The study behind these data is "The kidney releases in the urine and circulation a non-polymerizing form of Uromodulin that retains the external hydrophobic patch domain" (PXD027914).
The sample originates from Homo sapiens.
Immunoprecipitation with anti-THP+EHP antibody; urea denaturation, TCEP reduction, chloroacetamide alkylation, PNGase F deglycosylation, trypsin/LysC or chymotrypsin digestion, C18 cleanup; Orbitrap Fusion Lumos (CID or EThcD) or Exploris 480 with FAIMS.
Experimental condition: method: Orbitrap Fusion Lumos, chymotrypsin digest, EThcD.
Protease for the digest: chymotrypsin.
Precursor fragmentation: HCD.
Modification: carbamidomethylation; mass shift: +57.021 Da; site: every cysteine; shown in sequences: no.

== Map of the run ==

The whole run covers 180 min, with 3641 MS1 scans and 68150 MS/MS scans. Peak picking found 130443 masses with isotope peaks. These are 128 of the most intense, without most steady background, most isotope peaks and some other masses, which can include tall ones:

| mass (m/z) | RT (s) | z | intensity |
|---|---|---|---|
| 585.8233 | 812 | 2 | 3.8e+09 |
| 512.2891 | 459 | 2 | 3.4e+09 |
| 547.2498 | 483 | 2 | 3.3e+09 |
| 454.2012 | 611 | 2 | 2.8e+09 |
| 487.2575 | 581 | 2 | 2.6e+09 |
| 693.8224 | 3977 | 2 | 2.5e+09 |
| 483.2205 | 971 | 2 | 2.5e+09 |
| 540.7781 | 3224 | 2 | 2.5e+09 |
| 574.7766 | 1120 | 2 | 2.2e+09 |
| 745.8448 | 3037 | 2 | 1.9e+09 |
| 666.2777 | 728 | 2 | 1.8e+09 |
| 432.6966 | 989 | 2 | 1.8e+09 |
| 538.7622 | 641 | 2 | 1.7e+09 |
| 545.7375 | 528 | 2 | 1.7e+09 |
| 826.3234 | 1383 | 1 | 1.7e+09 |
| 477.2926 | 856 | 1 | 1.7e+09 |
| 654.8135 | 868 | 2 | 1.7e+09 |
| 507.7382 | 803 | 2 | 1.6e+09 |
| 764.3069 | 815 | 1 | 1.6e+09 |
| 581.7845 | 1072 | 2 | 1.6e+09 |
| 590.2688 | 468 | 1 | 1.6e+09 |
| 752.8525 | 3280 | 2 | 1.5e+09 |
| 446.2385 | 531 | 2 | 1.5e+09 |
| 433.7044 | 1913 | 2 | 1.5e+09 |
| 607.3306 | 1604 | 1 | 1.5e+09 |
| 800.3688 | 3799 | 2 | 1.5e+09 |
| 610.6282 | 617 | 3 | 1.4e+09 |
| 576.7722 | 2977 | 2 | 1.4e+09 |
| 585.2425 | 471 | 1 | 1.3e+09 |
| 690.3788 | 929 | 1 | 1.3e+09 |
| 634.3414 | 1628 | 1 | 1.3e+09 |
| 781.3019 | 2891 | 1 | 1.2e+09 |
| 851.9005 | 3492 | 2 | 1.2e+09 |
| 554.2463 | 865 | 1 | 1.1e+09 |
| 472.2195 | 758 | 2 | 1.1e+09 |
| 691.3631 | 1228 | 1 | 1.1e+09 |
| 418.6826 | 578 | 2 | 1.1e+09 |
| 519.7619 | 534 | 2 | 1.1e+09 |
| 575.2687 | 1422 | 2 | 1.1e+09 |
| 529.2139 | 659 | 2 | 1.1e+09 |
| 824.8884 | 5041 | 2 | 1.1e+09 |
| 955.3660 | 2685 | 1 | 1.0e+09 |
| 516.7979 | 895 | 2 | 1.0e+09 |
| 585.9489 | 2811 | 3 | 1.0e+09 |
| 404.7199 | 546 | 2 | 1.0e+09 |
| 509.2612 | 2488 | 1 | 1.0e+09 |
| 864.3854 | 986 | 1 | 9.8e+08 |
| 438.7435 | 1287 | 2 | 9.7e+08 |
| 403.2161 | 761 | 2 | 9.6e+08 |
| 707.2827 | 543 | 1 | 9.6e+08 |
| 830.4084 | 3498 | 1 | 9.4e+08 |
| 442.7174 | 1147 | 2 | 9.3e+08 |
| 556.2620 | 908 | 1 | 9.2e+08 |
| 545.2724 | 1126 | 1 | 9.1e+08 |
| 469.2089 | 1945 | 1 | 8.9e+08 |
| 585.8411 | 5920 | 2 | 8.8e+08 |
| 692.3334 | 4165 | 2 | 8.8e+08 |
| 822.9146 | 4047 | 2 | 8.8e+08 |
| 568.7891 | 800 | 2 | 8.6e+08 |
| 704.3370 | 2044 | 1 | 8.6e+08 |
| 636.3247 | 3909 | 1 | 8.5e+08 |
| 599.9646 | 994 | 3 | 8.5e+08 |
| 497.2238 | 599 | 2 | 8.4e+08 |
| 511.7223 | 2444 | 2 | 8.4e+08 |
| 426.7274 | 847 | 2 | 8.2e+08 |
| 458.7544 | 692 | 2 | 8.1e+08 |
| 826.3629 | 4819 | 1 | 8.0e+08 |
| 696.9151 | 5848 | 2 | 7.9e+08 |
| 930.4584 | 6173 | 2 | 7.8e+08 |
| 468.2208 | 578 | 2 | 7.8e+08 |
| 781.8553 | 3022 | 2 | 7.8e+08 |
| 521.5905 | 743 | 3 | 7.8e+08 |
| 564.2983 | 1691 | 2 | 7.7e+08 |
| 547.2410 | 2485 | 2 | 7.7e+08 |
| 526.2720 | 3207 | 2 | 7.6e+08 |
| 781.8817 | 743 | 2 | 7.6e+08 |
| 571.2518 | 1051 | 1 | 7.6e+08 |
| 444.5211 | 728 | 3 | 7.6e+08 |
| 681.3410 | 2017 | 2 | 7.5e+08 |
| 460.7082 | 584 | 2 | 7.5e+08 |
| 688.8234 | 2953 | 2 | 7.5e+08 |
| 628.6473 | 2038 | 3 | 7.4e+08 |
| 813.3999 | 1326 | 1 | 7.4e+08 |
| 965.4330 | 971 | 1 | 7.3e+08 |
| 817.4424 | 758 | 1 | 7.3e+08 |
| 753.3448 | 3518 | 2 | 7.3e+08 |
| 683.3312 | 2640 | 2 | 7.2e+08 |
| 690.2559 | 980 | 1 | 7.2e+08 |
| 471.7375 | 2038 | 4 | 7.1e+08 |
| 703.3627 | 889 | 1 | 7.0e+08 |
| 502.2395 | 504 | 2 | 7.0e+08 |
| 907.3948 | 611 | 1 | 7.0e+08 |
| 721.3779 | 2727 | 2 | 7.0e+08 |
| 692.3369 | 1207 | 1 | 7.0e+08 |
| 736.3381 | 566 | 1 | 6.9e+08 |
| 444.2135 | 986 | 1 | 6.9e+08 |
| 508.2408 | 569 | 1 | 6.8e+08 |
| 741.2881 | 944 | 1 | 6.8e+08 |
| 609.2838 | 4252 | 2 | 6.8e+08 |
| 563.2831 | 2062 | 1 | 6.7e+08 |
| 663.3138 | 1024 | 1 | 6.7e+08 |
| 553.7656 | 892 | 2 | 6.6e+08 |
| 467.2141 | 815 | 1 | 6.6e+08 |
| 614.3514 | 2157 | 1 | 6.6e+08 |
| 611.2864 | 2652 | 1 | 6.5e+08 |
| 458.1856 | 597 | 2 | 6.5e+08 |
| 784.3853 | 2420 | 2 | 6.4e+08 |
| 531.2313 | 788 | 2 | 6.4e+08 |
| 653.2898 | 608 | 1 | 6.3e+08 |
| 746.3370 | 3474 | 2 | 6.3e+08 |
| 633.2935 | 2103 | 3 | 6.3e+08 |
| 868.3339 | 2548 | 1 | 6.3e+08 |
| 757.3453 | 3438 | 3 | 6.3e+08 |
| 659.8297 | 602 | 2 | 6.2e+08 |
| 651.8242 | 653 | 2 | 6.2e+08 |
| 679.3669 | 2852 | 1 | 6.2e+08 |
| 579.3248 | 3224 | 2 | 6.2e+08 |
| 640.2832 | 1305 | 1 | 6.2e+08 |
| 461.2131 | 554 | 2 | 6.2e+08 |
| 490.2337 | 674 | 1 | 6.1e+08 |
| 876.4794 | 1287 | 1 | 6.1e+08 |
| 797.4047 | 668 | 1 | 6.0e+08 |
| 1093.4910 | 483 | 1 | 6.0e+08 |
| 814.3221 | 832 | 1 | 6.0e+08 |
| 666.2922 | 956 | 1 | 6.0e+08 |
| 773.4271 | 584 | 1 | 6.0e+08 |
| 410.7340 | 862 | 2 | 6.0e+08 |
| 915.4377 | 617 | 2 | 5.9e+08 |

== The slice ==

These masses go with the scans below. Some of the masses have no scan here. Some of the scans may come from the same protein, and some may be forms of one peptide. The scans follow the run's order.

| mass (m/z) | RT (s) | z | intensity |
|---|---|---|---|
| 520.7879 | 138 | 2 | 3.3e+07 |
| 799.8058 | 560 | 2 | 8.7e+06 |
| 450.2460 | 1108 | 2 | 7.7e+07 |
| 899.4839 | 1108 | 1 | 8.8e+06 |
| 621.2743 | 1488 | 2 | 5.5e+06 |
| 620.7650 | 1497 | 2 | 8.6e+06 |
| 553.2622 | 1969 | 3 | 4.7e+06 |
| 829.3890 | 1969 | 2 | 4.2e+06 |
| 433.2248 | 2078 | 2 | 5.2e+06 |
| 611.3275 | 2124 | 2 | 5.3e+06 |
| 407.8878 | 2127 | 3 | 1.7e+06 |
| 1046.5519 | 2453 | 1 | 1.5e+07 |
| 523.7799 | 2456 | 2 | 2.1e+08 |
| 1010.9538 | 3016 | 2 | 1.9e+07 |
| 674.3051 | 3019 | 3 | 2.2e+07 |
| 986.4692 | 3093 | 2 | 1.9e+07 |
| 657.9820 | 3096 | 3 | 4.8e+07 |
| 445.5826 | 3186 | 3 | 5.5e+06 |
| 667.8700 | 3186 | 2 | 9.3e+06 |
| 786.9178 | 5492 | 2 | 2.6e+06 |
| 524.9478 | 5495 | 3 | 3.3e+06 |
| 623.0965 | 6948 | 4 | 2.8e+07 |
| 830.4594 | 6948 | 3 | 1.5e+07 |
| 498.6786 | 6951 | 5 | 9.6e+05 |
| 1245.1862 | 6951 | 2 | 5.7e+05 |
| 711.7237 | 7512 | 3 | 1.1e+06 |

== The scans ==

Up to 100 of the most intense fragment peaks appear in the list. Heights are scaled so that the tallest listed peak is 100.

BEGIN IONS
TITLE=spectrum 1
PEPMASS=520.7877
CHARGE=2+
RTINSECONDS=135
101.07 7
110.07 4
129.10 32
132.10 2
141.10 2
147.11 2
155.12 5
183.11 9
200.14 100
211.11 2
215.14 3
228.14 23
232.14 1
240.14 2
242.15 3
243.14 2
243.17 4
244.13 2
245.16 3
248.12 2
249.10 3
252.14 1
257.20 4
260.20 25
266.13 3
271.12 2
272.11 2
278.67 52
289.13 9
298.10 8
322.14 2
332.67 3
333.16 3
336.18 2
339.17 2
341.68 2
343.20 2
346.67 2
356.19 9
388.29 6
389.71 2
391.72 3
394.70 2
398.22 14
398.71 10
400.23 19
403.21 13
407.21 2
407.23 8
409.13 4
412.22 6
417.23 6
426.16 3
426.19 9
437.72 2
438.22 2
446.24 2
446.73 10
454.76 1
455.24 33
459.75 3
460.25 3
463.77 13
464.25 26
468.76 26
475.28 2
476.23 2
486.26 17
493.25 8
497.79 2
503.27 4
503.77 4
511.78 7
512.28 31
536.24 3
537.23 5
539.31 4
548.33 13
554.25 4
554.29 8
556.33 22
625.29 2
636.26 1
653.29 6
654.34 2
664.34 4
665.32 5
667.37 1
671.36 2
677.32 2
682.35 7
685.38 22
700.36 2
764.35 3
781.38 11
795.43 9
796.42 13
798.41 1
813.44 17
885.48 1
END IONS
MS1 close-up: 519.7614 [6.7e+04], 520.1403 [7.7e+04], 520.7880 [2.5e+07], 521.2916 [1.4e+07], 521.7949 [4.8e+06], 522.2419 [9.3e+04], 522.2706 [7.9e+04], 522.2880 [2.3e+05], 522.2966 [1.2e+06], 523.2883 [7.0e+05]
Best candidate: NIQHCKKL [99%]
Protein: Alpha-1-antitrypsin (SERPINA1, P01009)
Peak annotations:
101.07	immonium Q
110.07	immonium H
132.10	y(1)
200.14	a(2)
211.11	b(2)-NH3
228.14	b(2)
242.15	internal IQ
243.17	y(2)-NH3
257.20	internal KK
260.20	y(2)
266.13	internal QH
289.13	internal CK
298.10	internal HC
339.17	b(3)-NH3
343.20	y(5)²⁺
356.19	b(3)
388.29	y(3)
398.71	y(6)-NH3²⁺
407.23	y(6)²⁺
417.23	internal CKK
426.16	internal QHC
426.19	internal HCK
446.24	b(7)-H2O²⁺
446.73	b(7)-NH3²⁺
455.24	b(7)²⁺
463.77	y(7)²⁺
476.23	b(4)-NH3
493.25	b(4)
511.78	precursor-H2O²⁺
512.28	precursor-NH3²⁺
548.33	y(4)
554.25	internal QHCK
554.29	internal HCKK
625.29	a(5)
636.26	b(5)-NH3
653.29	b(5)
685.38	y(5)
764.35	b(6)-NH3
781.38	b(6)
796.42	y(6)-NH3
813.44	y(6)

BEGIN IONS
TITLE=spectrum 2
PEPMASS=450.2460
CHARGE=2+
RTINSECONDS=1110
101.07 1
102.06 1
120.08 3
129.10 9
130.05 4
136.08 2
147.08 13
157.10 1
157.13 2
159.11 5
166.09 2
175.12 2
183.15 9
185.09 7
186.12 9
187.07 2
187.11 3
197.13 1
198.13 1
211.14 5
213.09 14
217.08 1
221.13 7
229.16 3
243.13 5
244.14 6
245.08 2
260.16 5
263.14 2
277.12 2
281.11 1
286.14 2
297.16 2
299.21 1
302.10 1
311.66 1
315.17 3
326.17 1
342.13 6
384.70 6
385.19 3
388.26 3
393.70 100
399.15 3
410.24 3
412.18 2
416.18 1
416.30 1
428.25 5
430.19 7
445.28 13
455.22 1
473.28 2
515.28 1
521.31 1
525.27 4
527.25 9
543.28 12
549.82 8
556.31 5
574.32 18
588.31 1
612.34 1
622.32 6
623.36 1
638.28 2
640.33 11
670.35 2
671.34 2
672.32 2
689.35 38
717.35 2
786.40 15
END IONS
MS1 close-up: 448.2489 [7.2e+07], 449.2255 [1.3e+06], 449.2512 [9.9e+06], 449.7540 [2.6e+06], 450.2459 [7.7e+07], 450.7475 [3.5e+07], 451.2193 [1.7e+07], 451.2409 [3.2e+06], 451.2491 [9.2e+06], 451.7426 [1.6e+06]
Best candidate: LPDEGKLQ [99%]
Protein: Alpha-1-antitrypsin (SERPINA1, P01009)
Peak annotations:
101.07	immonium Q
102.06	immonium E
130.05	y(1)-NH3
147.08	y(1)
183.15	a(2)
185.09	internal PD-CO
186.12	internal GK
187.07	internal EG
211.14	b(2)
213.09	internal PD
217.08	internal DE-CO
243.13	y(2)-NH3
245.08	internal DE
260.16	y(2)
297.16	internal EGK-H2O
299.21	internal GKL
302.10	internal DEG
311.66	b(6)-H2O²⁺
315.17	internal EGK
326.17	b(3)
342.13	internal PDE
384.70	y(7)-H2O²⁺
385.19	y(7)-NH3²⁺
388.26	y(3)
393.70	y(7)²⁺
399.15	internal PDEG
428.25	y(4)-NH3
430.19	internal DEGK
445.28	y(4)
455.22	b(4)
527.25	internal PDEGK
556.31	y(5)-H2O
574.32	y(5)
612.34	a(6)
622.32	b(6)-H2O
640.33	b(6)
671.34	y(6)-H2O
672.32	y(6)-NH3
689.35	y(6)
786.40	y(7)

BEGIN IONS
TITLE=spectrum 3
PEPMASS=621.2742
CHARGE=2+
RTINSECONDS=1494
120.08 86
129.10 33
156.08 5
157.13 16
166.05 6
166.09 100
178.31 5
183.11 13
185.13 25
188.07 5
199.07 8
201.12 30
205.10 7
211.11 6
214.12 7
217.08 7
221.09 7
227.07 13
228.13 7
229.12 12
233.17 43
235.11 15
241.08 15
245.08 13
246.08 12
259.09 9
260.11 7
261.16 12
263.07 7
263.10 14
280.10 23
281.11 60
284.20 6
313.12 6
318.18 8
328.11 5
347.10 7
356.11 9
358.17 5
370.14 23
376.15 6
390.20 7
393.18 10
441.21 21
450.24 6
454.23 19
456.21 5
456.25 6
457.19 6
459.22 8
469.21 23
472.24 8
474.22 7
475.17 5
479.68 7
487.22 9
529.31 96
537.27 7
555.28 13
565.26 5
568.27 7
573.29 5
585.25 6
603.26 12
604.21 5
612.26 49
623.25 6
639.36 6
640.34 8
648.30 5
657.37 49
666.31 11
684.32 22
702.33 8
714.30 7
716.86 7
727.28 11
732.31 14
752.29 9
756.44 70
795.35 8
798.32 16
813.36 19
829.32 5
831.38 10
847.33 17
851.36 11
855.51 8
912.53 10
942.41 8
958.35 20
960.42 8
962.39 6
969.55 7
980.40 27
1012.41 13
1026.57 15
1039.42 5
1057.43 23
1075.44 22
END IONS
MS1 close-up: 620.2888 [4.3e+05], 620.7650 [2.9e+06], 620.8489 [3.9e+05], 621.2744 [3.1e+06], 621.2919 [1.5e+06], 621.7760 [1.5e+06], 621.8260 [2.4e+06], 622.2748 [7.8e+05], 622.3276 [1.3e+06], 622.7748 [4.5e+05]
Best candidate: EVKDTEEEDF selected as M+1 [90%]
Protein: Alpha-1-antitrypsin (SERPINA1, P01009)
Peak annotations:
120.08	immonium F
166.09	y(1)
201.12	a(2)
211.11	b(2)-H2O
229.12	b(2)
263.10	y(2)-H2O
281.11	y(2)
454.23	b(4)-H2O
472.24	b(4)
474.22	internal KDTE
475.17	internal DTEE
555.28	b(5)-H2O
573.29	b(5)
612.26	precursor-NH3²⁺
684.32	b(6)-H2O
702.33	b(6)
813.36	b(7)-H2O
831.38	b(7)
942.41	b(8)-H2O
960.42	b(8)
1012.41	y(8)
1057.43	b(9)-H2O
1075.44	b(9)

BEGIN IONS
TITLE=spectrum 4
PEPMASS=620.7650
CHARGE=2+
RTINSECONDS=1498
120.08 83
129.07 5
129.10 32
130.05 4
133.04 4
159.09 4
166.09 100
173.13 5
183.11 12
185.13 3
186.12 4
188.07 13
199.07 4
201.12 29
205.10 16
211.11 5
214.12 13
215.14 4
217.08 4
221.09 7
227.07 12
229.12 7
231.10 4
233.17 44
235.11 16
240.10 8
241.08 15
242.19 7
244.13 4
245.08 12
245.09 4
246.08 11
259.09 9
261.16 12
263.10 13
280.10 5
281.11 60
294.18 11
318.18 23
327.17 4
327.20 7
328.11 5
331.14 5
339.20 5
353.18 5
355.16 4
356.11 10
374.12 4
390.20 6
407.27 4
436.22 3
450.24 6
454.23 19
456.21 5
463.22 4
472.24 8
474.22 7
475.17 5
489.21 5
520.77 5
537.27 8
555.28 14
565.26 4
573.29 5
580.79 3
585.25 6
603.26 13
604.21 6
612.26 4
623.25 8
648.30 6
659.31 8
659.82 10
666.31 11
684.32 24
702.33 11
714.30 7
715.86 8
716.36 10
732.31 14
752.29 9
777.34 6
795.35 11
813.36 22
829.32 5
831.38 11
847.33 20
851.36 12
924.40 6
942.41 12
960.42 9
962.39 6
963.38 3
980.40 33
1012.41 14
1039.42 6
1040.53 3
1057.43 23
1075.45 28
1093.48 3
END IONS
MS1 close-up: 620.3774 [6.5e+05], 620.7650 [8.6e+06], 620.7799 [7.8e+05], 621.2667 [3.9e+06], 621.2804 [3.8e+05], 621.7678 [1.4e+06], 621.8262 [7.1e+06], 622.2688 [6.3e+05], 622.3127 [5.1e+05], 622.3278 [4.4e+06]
Best candidate: EVKDTEEEDF [99%]
Protein: Alpha-1-antitrypsin (SERPINA1, P01009)
Peak annotations:
120.08	immonium F
166.09	y(1)
199.07	internal DT-H2O
201.12	a(2)
211.11	b(2)-H2O
217.08	internal DT
227.07	internal ED-H2O
229.12	b(2)
231.10	internal TE
241.08	internal EE-H2O
244.13	internal KD
245.08	internal ED
259.09	internal EE
263.10	y(2)-H2O
281.11	y(2)
339.20	b(3)-H2O
356.11	internal EED-H2O
374.12	internal EED
454.23	b(4)-H2O
472.24	b(4)
474.22	internal KDTE
475.17	internal DTEE
555.28	b(5)-H2O
573.29	b(5)
612.26	precursor-NH3²⁺
684.32	b(6)-H2O
702.33	b(6)
813.36	b(7)-H2O
831.38	b(7)
942.41	b(8)-H2O
960.42	b(8)
1012.41	y(8)
1057.43	b(9)-H2O
1075.45	b(9)

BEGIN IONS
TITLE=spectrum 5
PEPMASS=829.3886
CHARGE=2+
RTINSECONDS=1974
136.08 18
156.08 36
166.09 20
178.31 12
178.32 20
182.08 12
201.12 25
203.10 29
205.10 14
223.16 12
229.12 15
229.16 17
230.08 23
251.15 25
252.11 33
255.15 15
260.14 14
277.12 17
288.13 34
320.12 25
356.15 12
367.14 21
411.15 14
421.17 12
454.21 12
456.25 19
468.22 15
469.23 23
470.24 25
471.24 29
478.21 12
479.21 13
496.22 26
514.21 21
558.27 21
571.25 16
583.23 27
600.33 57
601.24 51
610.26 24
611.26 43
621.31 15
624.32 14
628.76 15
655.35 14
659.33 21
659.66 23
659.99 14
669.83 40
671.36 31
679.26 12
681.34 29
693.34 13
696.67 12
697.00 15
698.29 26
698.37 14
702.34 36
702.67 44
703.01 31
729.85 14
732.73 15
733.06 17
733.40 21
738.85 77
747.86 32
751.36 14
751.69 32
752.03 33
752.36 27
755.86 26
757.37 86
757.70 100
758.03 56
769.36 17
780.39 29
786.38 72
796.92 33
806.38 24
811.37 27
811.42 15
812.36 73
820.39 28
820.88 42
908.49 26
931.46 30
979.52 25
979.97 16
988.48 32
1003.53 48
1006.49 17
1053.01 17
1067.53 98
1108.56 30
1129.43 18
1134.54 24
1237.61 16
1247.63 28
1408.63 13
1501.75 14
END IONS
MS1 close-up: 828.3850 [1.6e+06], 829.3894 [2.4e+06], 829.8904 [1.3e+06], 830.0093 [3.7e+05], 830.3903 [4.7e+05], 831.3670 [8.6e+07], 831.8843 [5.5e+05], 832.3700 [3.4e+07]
Best candidate: FGDTEEAKKQINDY [99%]
Protein: Alpha-1-antitrypsin (SERPINA1, P01009)
Peak annotations:
136.08	immonium Y
182.08	y(1)
205.10	b(2)
320.12	b(3)
411.15	y(3)
421.17	b(4)
624.32	b(11)²⁺
669.83	y(11)²⁺
679.26	b(6)
681.34	b(12)²⁺
729.85	b(13)-H2O²⁺
738.85	b(13)²⁺
755.86	y(13)²⁺
780.39	y(6)
820.39	precursor-H2O²⁺
820.88	precursor-NH3²⁺
908.49	y(7)
979.52	y(8)
988.48	b(9)-H2O
1006.49	b(9)
1108.56	y(9)
1134.54	b(10)
1237.61	y(10)
1247.63	b(11)

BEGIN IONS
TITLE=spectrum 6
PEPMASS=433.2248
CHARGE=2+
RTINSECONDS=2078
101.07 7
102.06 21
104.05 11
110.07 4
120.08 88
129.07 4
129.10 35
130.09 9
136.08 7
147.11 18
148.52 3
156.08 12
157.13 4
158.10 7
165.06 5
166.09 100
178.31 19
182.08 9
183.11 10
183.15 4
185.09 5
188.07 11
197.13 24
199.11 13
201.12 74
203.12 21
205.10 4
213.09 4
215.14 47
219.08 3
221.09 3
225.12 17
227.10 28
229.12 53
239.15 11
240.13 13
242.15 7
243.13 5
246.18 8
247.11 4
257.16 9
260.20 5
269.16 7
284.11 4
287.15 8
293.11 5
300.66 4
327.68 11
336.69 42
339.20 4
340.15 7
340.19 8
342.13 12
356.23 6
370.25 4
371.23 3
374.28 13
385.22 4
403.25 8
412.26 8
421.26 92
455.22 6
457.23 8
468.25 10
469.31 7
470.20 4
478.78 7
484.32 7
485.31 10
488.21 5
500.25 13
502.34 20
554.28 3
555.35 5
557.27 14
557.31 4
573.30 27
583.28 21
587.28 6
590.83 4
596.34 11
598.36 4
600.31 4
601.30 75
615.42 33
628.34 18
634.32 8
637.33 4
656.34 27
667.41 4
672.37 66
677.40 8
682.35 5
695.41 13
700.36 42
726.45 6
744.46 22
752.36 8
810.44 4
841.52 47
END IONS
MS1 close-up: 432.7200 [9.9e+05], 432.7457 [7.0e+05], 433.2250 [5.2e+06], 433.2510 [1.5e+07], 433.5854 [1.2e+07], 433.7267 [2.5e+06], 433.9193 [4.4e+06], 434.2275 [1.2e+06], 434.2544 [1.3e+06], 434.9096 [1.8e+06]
Best candidate: LDRDTVF [99%]
Protein: Alpha-1-antitrypsin (SERPINA1, P01009)
Peak annotations:
120.08	immonium F
166.09	y(1)
201.12	a(2)
229.12	b(2)
385.22	b(3)
488.21	internal DRDT
500.25	b(4)
573.30	a(5)
583.28	b(5)-H2O
601.30	b(5)
637.33	y(5)
672.37	a(6)
682.35	b(6)-H2O
700.36	b(6)
752.36	y(6)

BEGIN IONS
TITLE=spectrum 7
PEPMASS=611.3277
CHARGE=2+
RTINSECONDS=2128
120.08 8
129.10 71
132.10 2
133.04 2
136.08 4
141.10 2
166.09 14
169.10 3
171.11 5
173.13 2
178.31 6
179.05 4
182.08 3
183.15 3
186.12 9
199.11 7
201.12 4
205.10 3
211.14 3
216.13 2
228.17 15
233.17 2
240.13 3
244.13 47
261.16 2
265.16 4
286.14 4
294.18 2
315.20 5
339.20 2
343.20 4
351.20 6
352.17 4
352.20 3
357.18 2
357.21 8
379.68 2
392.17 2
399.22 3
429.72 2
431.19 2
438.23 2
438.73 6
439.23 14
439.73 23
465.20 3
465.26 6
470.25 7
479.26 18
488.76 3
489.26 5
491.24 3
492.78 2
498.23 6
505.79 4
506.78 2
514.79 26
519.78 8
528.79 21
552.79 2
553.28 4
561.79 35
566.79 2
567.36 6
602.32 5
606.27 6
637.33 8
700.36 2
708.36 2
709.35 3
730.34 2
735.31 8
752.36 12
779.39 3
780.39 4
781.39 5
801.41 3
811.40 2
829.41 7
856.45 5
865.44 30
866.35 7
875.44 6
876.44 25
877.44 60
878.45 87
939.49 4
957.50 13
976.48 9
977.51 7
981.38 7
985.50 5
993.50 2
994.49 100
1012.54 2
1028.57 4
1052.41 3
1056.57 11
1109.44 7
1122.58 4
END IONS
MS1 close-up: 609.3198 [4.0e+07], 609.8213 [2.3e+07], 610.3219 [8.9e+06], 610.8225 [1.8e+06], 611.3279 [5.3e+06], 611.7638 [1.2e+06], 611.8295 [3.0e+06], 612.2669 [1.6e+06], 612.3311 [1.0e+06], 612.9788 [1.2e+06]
Relative to scan 6, the neutral mass is about 356.21 Da heavier. Recurring here: that scan's y(1), y(5) and y(6). Moved by the same mass: scan 6's b(4) to 856.45 (b(7) here), b(5) to 957.50 (b(8) here), b(6) to 1056.57 (b(9) here).
Best candidate: VKELDRDTVF [99%]
Protein: Alpha-1-antitrypsin (SERPINA1, P01009)
Peak annotations:
120.08	immonium F
166.09	y(1)
211.14	b(2)-NH3
228.17	b(2)
265.16	y(2)
339.20	b(3)-H2O
357.21	b(3)
470.25	b(8)-H2O²⁺
479.26	b(8)²⁺
519.78	b(9)-H2O²⁺
528.79	b(9)²⁺
552.79	y(9)-H2O²⁺
553.28	y(9)-NH3²⁺
561.79	y(9)²⁺
602.32	precursor-H2O²⁺
637.33	y(5)
752.36	y(6)
856.45	b(7)
865.44	y(7)
939.49	b(8)-H2O
957.50	b(8)
976.48	y(8)-H2O
994.49	y(8)
1028.57	a(9)
1056.57	b(9)
1122.58	y(9)

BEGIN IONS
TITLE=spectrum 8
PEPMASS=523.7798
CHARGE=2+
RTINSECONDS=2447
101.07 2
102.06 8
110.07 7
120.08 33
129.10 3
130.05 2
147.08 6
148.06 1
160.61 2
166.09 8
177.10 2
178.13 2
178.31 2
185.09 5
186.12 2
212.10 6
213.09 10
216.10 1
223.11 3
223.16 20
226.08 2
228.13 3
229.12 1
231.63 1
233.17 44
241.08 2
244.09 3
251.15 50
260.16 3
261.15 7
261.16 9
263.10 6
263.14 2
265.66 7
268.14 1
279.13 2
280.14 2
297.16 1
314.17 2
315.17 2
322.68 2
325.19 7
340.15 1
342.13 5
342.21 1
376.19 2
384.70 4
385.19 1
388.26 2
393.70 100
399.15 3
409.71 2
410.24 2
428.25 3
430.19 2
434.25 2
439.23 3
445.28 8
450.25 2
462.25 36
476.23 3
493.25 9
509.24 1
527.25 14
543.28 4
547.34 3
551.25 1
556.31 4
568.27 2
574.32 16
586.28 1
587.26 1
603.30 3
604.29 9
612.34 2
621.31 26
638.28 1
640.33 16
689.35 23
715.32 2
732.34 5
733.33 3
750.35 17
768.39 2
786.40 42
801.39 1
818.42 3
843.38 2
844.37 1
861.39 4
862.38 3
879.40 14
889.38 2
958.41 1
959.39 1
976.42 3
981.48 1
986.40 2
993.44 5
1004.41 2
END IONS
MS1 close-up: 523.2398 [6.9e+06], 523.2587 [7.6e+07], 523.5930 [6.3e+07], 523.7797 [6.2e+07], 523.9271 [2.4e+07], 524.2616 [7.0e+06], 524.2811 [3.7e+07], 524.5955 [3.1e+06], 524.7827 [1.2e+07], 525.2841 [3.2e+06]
Against scan 2, this peptide measures about 147.07 Da heavier. Recurring here: that scan's y(1), y(2), y(3), y(4), y(5), y(6), y(7) and y(7)²⁺.
Best candidate: FLPDEGKLQ [99%]
Protein: Alpha-1-antitrypsin (SERPINA1, P01009)
Peak annotations:
101.07	immonium Q
102.06	immonium E
120.08	immonium F
130.05	y(1)-NH3
147.08	y(1)
185.09	internal PD-CO
186.12	internal GK
213.09	internal PD
233.17	a(2)
260.16	y(2)
261.16	b(2)
297.16	internal EGK-H2O
315.17	internal EGK
342.13	internal PDE
384.70	y(7)-H2O²⁺
388.26	y(3)
393.70	y(7)²⁺
399.15	internal PDEG
428.25	y(4)-NH3
430.19	internal DEGK
445.28	y(4)
450.25	y(8)²⁺
527.25	internal PDEGK
556.31	y(5)-H2O
574.32	y(5)
640.33	internal PDEGKL
689.35	y(6)
768.39	y(7)-H2O
786.40	y(7)

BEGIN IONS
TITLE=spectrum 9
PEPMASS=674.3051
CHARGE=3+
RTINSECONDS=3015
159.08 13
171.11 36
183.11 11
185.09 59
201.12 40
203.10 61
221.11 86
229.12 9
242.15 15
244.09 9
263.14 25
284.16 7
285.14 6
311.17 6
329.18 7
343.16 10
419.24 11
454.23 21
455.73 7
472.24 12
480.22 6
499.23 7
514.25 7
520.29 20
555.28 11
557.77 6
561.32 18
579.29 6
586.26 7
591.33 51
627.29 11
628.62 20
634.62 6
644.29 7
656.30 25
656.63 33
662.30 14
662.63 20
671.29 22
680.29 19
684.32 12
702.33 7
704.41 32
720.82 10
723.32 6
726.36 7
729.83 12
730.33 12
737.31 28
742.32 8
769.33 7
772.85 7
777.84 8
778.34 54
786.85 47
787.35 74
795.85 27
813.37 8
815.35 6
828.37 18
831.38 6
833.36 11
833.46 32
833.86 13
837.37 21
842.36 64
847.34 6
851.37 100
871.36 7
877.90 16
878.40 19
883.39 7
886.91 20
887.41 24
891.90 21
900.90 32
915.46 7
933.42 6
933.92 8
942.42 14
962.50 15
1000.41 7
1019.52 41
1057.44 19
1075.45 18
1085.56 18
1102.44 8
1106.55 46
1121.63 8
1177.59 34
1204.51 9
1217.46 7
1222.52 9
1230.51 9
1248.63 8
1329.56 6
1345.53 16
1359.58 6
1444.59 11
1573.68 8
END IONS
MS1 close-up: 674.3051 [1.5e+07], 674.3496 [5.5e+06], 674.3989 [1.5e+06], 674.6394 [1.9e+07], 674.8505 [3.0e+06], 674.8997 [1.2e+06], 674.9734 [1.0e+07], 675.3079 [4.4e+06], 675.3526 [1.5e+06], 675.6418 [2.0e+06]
Compared with scan 4, this peptide measures about 780.38 Da heavier. Recurring here: scan 4's b(2), b(4), b(6), b(7) and b(9).
Best candidate: EVKDTEEEDFHVDQVTT [99%]
Protein: Alpha-1-antitrypsin (SERPINA1, P01009)
Peak annotations:
201.12	a(2)
203.10	y(2)-H2O
221.11	y(2)
229.12	b(2)
244.09	internal DQ
285.14	internal FH
311.17	internal QVT-H2O
329.18	internal QVT
343.16	internal VDQ
454.23	b(4)-H2O
472.24	b(4)
480.22	internal HVDQ
499.23	internal DFHV
555.28	b(5)-H2O
671.29	b(11)-H2O²⁺
680.29	b(11)²⁺
684.32	b(6)-H2O
702.33	b(6)
720.82	b(12)-H2O²⁺
729.83	b(12)²⁺
730.33	b(12)²⁺ M+1
778.34	b(13)-H2O²⁺
787.35	b(13)²⁺
813.37	b(7)-H2O
831.38	b(7)
842.36	b(14)-H2O²⁺
851.37	b(14)²⁺
891.90	b(15)-H2O²⁺
900.90	b(15)²⁺
1057.44	b(9)-H2O
1075.45	b(9)
1204.51	b(10)-H2O
1222.52	b(10)
1359.58	b(11)
1573.68	b(13)

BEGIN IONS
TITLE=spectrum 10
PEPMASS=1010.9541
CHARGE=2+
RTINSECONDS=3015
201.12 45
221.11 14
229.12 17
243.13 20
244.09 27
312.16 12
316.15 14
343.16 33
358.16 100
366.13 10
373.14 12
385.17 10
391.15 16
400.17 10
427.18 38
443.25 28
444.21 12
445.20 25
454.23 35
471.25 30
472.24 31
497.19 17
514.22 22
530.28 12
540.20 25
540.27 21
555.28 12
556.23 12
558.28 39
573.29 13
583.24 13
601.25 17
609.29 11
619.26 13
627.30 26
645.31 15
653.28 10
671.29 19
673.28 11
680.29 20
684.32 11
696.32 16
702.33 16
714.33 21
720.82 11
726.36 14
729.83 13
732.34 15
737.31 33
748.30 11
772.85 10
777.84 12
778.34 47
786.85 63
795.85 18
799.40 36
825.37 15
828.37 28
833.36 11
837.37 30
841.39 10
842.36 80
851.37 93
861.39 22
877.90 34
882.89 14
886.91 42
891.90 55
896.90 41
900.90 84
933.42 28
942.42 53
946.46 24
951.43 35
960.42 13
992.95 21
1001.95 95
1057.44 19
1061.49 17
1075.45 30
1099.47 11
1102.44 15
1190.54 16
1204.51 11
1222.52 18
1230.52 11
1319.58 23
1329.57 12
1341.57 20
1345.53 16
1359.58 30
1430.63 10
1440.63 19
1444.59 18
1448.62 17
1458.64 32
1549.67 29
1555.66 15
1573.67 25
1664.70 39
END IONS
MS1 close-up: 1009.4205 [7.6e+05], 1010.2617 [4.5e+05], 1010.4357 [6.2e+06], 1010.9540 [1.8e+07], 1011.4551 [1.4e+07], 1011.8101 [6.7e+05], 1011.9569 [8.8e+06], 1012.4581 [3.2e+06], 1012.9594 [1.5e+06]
Same neutral mass as scan 9, in a different charge state and at about the same time. Recurring here: scan 9's b(10), b(11), b(11)²⁺, b(12)²⁺, b(13), b(14)²⁺, b(15)²⁺ and y(2).
Best candidate: EVKDTEEEDFHVDQVTT [99%]
Protein: Alpha-1-antitrypsin (SERPINA1, P01009)
Peak annotations:
201.12	a(2)
221.11	y(2)
229.12	b(2)
244.09	internal DQ
343.16	internal VDQ
444.21	internal DQVT
454.23	b(4)-H2O
472.24	b(4)
555.28	b(5)-H2O
573.29	b(5)
645.31	y(6)-NH3
671.29	b(11)-H2O²⁺
680.29	b(11)²⁺
684.32	b(6)-H2O
702.33	b(6)
720.82	b(12)-H2O²⁺
729.83	b(12)²⁺
778.34	b(13)-H2O²⁺
799.40	y(7)
842.36	b(14)-H2O²⁺
851.37	b(14)²⁺
891.90	b(15)-H2O²⁺
896.90	y(15)²⁺
900.90	b(15)²⁺
946.46	y(8)
951.43	b(16)²⁺
960.42	b(8)
1001.95	precursor-H2O²⁺
1057.44	b(9)-H2O
1061.49	y(9)
1075.45	b(9)
1190.54	y(10)
1204.51	b(10)-H2O
1222.52	b(10)
1319.58	y(11)
1341.57	b(11)-H2O
1359.58	b(11)
1430.63	y(12)-H2O
1440.63	b(12)-H2O
1448.62	y(12)
1458.64	b(12)
1549.67	y(13)
1555.66	b(13)-H2O
1573.67	b(13)
1664.70	y(14)

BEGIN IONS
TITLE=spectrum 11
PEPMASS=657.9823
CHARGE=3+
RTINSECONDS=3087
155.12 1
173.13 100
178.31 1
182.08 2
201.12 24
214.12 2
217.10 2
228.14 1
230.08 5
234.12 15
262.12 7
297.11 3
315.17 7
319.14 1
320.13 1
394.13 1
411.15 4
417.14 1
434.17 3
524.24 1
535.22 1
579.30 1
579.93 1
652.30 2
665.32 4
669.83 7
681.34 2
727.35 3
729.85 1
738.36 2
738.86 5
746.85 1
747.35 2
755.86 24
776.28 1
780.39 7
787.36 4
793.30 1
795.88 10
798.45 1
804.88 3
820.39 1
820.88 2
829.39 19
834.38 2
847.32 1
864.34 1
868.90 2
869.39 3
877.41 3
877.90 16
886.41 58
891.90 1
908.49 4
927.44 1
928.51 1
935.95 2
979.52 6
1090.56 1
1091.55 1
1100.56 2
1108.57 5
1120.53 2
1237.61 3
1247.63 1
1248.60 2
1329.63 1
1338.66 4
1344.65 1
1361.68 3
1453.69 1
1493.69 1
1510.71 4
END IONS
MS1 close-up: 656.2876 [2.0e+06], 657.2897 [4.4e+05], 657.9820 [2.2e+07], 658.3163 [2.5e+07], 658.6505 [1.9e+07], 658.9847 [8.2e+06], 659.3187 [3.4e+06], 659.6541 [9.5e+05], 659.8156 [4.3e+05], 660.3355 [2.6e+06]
Relative to scan 5, this peptide measures about 314.16 Da heavier. Shared peaks include scan 5's y(3), y(6), y(7), y(8), y(9), y(10), y(11)²⁺ and y(13)²⁺.
Best candidate: TVNFGDTEEAKKQINDY [99%]
Protein: Alpha-1-antitrypsin (SERPINA1, P01009)
Peak annotations:
173.13	a(2)
182.08	y(1)
201.12	b(2)
214.12	internal VN
228.14	internal IN
230.08	internal ND
234.12	internal NF-CO
262.12	internal NF
297.11	y(2)
315.17	b(3)
319.14	internal NFG
320.13	internal FGD
394.13	y(3)-NH3
411.15	y(3)
434.17	internal NFGD
524.24	y(4)
652.30	y(5)
669.83	y(11)²⁺
727.35	y(12)²⁺
746.85	y(13)-H2O²⁺
747.35	y(13)-NH3²⁺
755.86	y(13)²⁺
780.39	y(6)
820.39	y(14)-H2O²⁺
820.88	y(14)-NH3²⁺
829.39	y(14)²⁺
877.41	y(15)-H2O²⁺
877.90	y(15)-NH3²⁺
886.41	y(15)²⁺
908.49	y(7)
927.44	y(16)-NH3²⁺
935.95	y(16)²⁺
979.52	y(8)
1090.56	y(9)-H2O
1091.55	y(9)-NH3
1108.57	y(9)
1237.61	y(10)
1338.66	y(11)
1453.69	y(12)
1493.69	y(13)-NH3
1510.71	y(13)

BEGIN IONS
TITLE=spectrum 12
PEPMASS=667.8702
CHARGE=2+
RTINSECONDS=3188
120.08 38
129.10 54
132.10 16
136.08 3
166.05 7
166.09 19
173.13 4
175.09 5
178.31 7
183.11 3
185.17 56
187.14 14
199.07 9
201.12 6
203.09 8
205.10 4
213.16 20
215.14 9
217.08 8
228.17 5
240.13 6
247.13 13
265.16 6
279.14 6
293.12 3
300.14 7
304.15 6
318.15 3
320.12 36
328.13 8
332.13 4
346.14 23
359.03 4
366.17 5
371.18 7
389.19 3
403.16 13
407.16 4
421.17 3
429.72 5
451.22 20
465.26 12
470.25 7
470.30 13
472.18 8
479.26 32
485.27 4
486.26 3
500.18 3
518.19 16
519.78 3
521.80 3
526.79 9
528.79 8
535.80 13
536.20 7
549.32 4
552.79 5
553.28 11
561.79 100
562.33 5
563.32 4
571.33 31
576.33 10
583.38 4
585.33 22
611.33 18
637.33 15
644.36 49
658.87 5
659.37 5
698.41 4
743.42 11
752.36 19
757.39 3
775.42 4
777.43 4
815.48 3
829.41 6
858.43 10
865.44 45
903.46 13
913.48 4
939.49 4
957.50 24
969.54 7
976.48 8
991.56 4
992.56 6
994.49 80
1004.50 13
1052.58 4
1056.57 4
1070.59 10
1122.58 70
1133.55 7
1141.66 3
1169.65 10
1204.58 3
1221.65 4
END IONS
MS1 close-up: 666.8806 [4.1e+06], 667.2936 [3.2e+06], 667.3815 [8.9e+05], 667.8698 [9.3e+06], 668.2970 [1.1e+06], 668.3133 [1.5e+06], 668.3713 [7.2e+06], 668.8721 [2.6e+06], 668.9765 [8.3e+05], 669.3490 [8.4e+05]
Against scan 7, the neutral mass is about 113.08 Da heavier. Shared peaks include that scan's y(1), y(2), y(5), y(6), y(7), y(8), y(9) and y(9)²⁺. Moved by the same mass, divided by the ion's charge: scan 7's b(3) to 470.30 (b(4) here), b(7) to 969.54 (b(8) here), b(8) to 1070.59 (b(9) here), b(8)²⁺ to 535.80 (b(9)²⁺ here), b(9) to 1169.65 (b(10) here).
Best candidate: LVKELDRDTVF [99%]
Protein: Alpha-1-antitrypsin (SERPINA1, P01009)
Peak annotations:
120.08	immonium F
166.09	y(1)
173.13	internal TV-CO
183.11	internal TV-H2O
185.17	a(2)
199.07	internal DT-H2O
201.12	internal TV
213.16	b(2)
217.08	internal DT
228.17	internal VK
265.16	y(2)
470.30	b(4)
485.27	b(8)²⁺
486.26	internal KELD
526.79	b(9)-H2O²⁺
535.80	b(9)²⁺
552.79	y(9)-H2O²⁺
553.28	y(9)-NH3²⁺
561.79	y(9)²⁺
576.33	b(10)-H2O²⁺
583.38	b(5)
585.33	b(10)²⁺
611.33	y(10)²⁺
637.33	y(5)
658.87	precursor-H2O²⁺
659.37	precursor-H2O²⁺ M+1
698.41	b(6)
752.36	y(6)
865.44	y(7)
969.54	b(8)
976.48	y(8)-H2O
994.49	y(8)
1052.58	b(9)-H2O
1070.59	b(9)
1122.58	y(9)
1141.66	a(10)
1169.65	b(10)
1221.65	y(10)

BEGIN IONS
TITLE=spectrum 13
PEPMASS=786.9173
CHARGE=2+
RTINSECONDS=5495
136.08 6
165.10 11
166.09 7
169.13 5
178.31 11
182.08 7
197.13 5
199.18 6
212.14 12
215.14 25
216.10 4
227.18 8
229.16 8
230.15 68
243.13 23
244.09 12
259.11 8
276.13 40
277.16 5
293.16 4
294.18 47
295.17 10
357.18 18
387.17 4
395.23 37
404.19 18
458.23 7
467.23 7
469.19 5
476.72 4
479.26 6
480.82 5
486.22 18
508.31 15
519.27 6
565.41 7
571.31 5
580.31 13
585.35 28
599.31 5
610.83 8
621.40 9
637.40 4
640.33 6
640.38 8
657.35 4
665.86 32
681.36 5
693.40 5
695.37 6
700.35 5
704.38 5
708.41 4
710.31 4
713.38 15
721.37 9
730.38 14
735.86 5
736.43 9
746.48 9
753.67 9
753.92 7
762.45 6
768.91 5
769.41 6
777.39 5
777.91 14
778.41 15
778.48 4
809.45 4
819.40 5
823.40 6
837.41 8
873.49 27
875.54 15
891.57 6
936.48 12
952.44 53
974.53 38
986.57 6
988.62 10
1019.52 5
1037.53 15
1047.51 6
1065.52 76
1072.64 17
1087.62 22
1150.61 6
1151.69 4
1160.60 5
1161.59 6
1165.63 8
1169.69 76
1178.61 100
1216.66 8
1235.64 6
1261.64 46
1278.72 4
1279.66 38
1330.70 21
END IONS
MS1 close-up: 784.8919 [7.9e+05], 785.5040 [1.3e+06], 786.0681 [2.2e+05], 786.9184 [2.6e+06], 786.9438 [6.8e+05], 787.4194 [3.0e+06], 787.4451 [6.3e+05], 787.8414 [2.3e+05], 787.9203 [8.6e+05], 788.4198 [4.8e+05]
Best candidate: LENELTHDIITKF [99%]
Protein: Alpha-1-antitrypsin (SERPINA1, P01009)
Peak annotations:
166.09	y(1)
199.18	internal II-CO
212.14	internal TK-H2O
215.14	a(2)
216.10	internal EN-CO
227.18	internal II
230.15	internal TK
243.13	b(2)
244.09	internal EN
277.16	y(2)-NH3
294.18	y(2)
357.18	b(3)
395.23	y(3)
458.23	a(4)
467.23	internal LTHD
469.19	b(4)-NH3
476.72	b(8)²⁺
479.26	internal HDII
486.22	b(4)
508.31	y(4)
571.31	a(5)
599.31	b(5)
621.40	y(5)
640.33	b(11)²⁺
657.35	y(11)-NH3²⁺
665.86	y(11)²⁺
695.37	b(12)-H2O²⁺
700.35	b(6)
704.38	b(12)²⁺
721.37	y(12)-H2O²⁺
730.38	y(12)²⁺
736.43	y(6)
777.91	precursor-H2O²⁺
778.41	precursor-NH3²⁺
819.40	b(7)-H2O
837.41	b(7)
873.49	y(7)
952.44	b(8)
974.53	y(8)
1037.53	a(9)
1047.51	b(9)-H2O
1065.52	b(9)
1087.62	y(9)
1150.61	a(10)
1160.60	b(10)-H2O
1161.59	b(10)-NH3
1178.61	b(10)
1216.66	y(10)
1261.64	b(11)-H2O
1279.66	b(11)
1330.70	y(11)

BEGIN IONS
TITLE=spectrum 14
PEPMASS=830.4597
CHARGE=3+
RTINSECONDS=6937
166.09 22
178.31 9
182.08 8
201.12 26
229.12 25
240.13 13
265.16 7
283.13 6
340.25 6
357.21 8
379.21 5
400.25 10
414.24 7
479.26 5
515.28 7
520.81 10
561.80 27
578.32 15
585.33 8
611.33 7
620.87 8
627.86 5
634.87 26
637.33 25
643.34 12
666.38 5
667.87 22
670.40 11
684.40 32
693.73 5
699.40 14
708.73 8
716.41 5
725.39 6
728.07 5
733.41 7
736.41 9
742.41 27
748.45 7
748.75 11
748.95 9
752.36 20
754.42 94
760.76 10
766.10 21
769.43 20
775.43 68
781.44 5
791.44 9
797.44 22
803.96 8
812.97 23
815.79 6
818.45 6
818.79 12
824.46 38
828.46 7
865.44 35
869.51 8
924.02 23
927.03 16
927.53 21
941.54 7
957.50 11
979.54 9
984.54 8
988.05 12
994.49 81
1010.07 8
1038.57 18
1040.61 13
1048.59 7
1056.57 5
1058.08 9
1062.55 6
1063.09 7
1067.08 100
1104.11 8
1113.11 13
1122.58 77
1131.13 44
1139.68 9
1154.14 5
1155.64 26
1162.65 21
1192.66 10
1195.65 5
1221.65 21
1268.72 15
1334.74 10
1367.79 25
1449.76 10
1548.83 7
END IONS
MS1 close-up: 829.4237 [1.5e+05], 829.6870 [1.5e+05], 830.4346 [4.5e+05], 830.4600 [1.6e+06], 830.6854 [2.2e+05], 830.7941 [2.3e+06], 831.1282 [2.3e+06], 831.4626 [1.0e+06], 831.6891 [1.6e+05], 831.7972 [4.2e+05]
Relative to scan 12, this peptide measures about 1154.63 Da heavier. Shared peaks include scan 12's y(5), y(6), y(7), y(8), y(9), y(9)²⁺, y(10) and y(10)²⁺. Moved by the same mass, divided by the ion's charge: that scan's b(2) to 1367.79 (b(13) here), b(9)²⁺ to 1113.11 (b(20)²⁺ here), b(10)²⁺ to 1162.65 (b(21)²⁺ here).
Best candidate: VEKGTQGKIVDLVKELDRDTVF [99%]
Protein: Alpha-1-antitrypsin (SERPINA1, P01009)
Peak annotations:
166.09	y(1)
201.12	a(2)
229.12	b(2)
265.16	y(2)
357.21	b(3)
414.24	b(4)
515.28	b(5)
520.81	b(10)²⁺
561.80	y(9)²⁺
578.32	b(11)²⁺
611.33	y(10)²⁺
634.87	b(12)²⁺
637.33	y(5)
643.34	b(6)
667.87	y(11)²⁺
684.40	b(13)²⁺
725.39	y(12)²⁺
748.45	b(14)²⁺
748.95	b(14)²⁺ M+1
752.36	y(6)
754.42	y(20)³⁺
797.44	y(21)³⁺
803.96	b(15)-H2O²⁺
812.97	b(15)²⁺
824.46	precursor-H2O³⁺
828.46	b(8)
865.44	y(7)
869.51	b(16)²⁺
924.02	y(16)²⁺
927.03	b(17)²⁺
927.53	b(17)²⁺ M+1
941.54	b(9)
979.54	y(17)-NH3²⁺
988.05	y(17)²⁺
994.49	y(8)
1038.57	y(18)²⁺
1040.61	b(10)
1058.08	y(19)-H2O²⁺
1067.08	y(19)²⁺
1104.11	b(20)-H2O²⁺
1113.11	b(20)²⁺
1122.58	y(9)
1131.13	y(20)²⁺
1154.14	b(21)-NH3²⁺
1155.64	b(11)
1162.65	b(21)²⁺
1195.65	y(21)²⁺
1221.65	y(10)
1268.72	b(12)
1334.74	y(11)
1367.79	b(13)
1449.76	y(12)
1548.83	y(13)

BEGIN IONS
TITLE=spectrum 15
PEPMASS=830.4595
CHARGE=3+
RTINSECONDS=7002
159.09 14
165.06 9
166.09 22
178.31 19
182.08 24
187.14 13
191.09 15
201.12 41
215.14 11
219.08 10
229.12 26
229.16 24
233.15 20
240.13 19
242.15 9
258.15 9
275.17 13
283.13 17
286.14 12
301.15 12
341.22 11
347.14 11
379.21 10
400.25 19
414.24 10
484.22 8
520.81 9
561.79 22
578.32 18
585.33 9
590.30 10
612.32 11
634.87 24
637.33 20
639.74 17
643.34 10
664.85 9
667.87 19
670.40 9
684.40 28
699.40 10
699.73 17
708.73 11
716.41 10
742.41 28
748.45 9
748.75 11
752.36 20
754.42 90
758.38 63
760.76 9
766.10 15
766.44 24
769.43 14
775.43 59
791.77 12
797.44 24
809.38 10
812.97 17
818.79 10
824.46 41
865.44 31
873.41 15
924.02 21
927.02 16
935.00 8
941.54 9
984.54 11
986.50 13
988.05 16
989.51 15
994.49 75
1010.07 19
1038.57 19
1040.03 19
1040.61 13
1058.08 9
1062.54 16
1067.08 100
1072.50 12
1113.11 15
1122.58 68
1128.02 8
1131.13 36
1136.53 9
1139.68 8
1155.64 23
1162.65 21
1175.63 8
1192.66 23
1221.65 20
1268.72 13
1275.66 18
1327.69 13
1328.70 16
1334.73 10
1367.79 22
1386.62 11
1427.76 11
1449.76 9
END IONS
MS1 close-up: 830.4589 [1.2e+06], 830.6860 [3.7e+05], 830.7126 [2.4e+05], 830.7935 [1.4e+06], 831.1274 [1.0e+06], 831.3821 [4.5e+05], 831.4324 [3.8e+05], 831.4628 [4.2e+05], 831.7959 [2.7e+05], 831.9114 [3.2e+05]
Same precursor as scan 14. Recurring here: scan 14's y(12), y(16)²⁺, y(17)²⁺, y(18)²⁺, y(19)²⁺, y(20)²⁺, y(20)³⁺ and y(21)³⁺.
Best candidate: VEKGTQGKIVDLVKELDRDTVF [99%]
Protein: Alpha-1-antitrypsin (SERPINA1, P01009)
Peak annotations:
166.09	y(1)
201.12	a(2)
229.12	b(2)
258.15	b(5)²⁺
414.24	b(4)
520.81	b(10)²⁺
561.79	y(9)²⁺
578.32	b(11)²⁺
634.87	b(12)²⁺
637.33	y(5)
643.34	b(6)
667.87	y(11)²⁺
684.40	b(13)²⁺
748.45	b(14)²⁺
752.36	y(6)
754.42	y(20)³⁺
797.44	y(21)³⁺
812.97	b(15)²⁺
824.46	precursor-H2O³⁺
865.44	y(7)
924.02	y(16)²⁺
927.02	b(17)²⁺
941.54	b(9)
988.05	y(17)²⁺
994.49	y(8)
1038.57	y(18)²⁺
1040.61	b(10)
1058.08	y(19)-H2O²⁺
1067.08	y(19)²⁺
1113.11	b(20)²⁺
1122.58	y(9)
1131.13	y(20)²⁺
1155.64	b(11)
1162.65	b(21)²⁺
1221.65	y(10)
1268.72	b(12)
1334.73	y(11)
1367.79	b(13)
1449.76	y(12)

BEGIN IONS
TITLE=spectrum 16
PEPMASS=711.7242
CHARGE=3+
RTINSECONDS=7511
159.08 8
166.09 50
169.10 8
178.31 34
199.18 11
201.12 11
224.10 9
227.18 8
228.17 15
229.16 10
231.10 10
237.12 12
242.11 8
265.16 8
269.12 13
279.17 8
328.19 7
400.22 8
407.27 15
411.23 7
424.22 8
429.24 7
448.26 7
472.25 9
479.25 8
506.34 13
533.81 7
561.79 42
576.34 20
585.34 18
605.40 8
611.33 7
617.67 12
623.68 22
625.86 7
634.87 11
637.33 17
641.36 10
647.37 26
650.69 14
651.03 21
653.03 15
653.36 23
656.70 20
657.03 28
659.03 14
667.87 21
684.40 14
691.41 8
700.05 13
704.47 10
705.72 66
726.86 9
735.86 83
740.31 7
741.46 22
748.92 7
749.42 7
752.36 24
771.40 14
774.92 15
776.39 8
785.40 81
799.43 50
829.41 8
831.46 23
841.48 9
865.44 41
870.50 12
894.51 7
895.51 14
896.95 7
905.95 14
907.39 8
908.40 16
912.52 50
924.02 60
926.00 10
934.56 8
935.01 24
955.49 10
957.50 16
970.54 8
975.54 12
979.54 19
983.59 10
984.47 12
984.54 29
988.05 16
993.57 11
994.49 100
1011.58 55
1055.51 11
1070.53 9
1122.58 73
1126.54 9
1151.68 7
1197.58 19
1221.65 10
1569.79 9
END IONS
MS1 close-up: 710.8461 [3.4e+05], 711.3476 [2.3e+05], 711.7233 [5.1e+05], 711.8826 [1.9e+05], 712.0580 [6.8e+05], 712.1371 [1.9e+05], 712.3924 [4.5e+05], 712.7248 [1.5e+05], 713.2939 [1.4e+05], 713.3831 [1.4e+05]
Against scan 15, the neutral mass is about 356.21 Da lighter. The peaks in common include that scan's y(7), y(8), y(9), y(9)²⁺, y(10), y(11)²⁺, y(16)²⁺ and y(17)²⁺. Moved by the same mass, divided by the ion's charge: that scan's b(9) to 585.34 (b(6) here), b(10) to 684.40 (b(7) here), b(11) to 799.43 (b(8) here), b(11)²⁺ to 400.22 (b(8)²⁺ here), b(12) to 912.52 (b(9) here).
Best candidate: GTQGKIVDLVKELDRDTVF [99%]
Protein: Alpha-1-antitrypsin (SERPINA1, P01009)
Peak annotations:
159.08	b(2)
166.09	y(1)
201.12	internal TV
228.17	internal VK
265.16	y(2)
269.12	b(3)-H2O
328.19	internal IVD
400.22	b(8)²⁺
424.22	y(7)-H2O²⁺
472.25	b(5)
561.79	y(9)²⁺
585.34	b(6)
611.33	y(10)²⁺
625.86	b(12)-H2O²⁺
634.87	b(12)²⁺
637.33	y(5)
659.03	y(17)³⁺
667.87	y(11)²⁺
684.40	b(7)
691.41	b(13)²⁺
705.72	precursor-H2O³⁺
748.92	b(14)²⁺
749.42	b(14)²⁺ M+1
752.36	y(6)
774.92	y(13)²⁺
799.43	b(8)
831.46	y(14)²⁺
865.44	y(7)
894.51	b(9)-H2O
895.51	y(15)²⁺
912.52	b(9)
924.02	y(16)²⁺
926.00	b(17)-H2O²⁺
935.01	b(17)²⁺
975.54	b(18)-H2O²⁺
979.54	y(17)-NH3²⁺
983.59	a(10)
984.54	b(18)²⁺
988.05	y(17)²⁺
993.57	b(10)-H2O
994.49	y(8)
1011.58	b(10)
1122.58	y(9)
1221.65	y(10)

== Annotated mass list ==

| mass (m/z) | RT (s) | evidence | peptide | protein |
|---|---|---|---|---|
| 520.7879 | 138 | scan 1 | NIQHCKKL | SERPINA1 |
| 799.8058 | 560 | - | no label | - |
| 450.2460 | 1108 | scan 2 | LPDEGKLQ | SERPINA1 |
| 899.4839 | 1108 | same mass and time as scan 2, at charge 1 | LPDEGKLQ | SERPINA1 |
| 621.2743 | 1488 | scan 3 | EVKDTEEEDF selected as M+1 | SERPINA1 |
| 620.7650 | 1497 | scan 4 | EVKDTEEEDF | SERPINA1 |
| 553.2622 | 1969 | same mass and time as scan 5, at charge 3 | FGDTEEAKKQINDY | SERPINA1 |
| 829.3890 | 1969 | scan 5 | FGDTEEAKKQINDY | SERPINA1 |
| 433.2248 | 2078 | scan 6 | LDRDTVF | SERPINA1 |
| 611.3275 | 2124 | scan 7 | VKELDRDTVF | SERPINA1 |
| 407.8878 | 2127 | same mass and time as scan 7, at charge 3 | VKELDRDTVF | SERPINA1 |
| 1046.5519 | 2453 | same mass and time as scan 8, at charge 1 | FLPDEGKLQ | SERPINA1 |
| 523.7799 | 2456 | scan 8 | FLPDEGKLQ | SERPINA1 |
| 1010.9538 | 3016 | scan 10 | EVKDTEEEDFHVDQVTT | SERPINA1 |
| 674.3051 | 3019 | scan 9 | EVKDTEEEDFHVDQVTT | SERPINA1 |
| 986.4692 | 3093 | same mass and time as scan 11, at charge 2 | TVNFGDTEEAKKQINDY | SERPINA1 |
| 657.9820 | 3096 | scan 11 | TVNFGDTEEAKKQINDY | SERPINA1 |
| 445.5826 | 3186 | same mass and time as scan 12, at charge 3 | LVKELDRDTVF | SERPINA1 |
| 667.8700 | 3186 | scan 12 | LVKELDRDTVF | SERPINA1 |
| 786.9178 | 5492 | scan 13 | LENELTHDIITKF | SERPINA1 |
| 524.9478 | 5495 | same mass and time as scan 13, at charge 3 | LENELTHDIITKF | SERPINA1 |
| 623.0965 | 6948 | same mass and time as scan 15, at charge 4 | VEKGTQGKIVDLVKELDRDTVF | SERPINA1 |
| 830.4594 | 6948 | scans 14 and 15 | VEKGTQGKIVDLVKELDRDTVF | SERPINA1 |
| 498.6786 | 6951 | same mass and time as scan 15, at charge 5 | VEKGTQGKIVDLVKELDRDTVF | SERPINA1 |
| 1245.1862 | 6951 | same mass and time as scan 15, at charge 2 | VEKGTQGKIVDLVKELDRDTVF | SERPINA1 |
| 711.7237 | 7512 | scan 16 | GTQGKIVDLVKELDRDTVF | SERPINA1 |

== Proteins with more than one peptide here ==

- Scans 1, 2, 3, 4, 5, 6, 7, 8, 9, 10, 11, 12, 13, 14, 15 and 16: 13 peptides of Alpha-1-antitrypsin (SERPINA1, P01009). These scans cover residues 168-206, 223-239, 252-259, 277-285 and 287-299 of its 418 residues.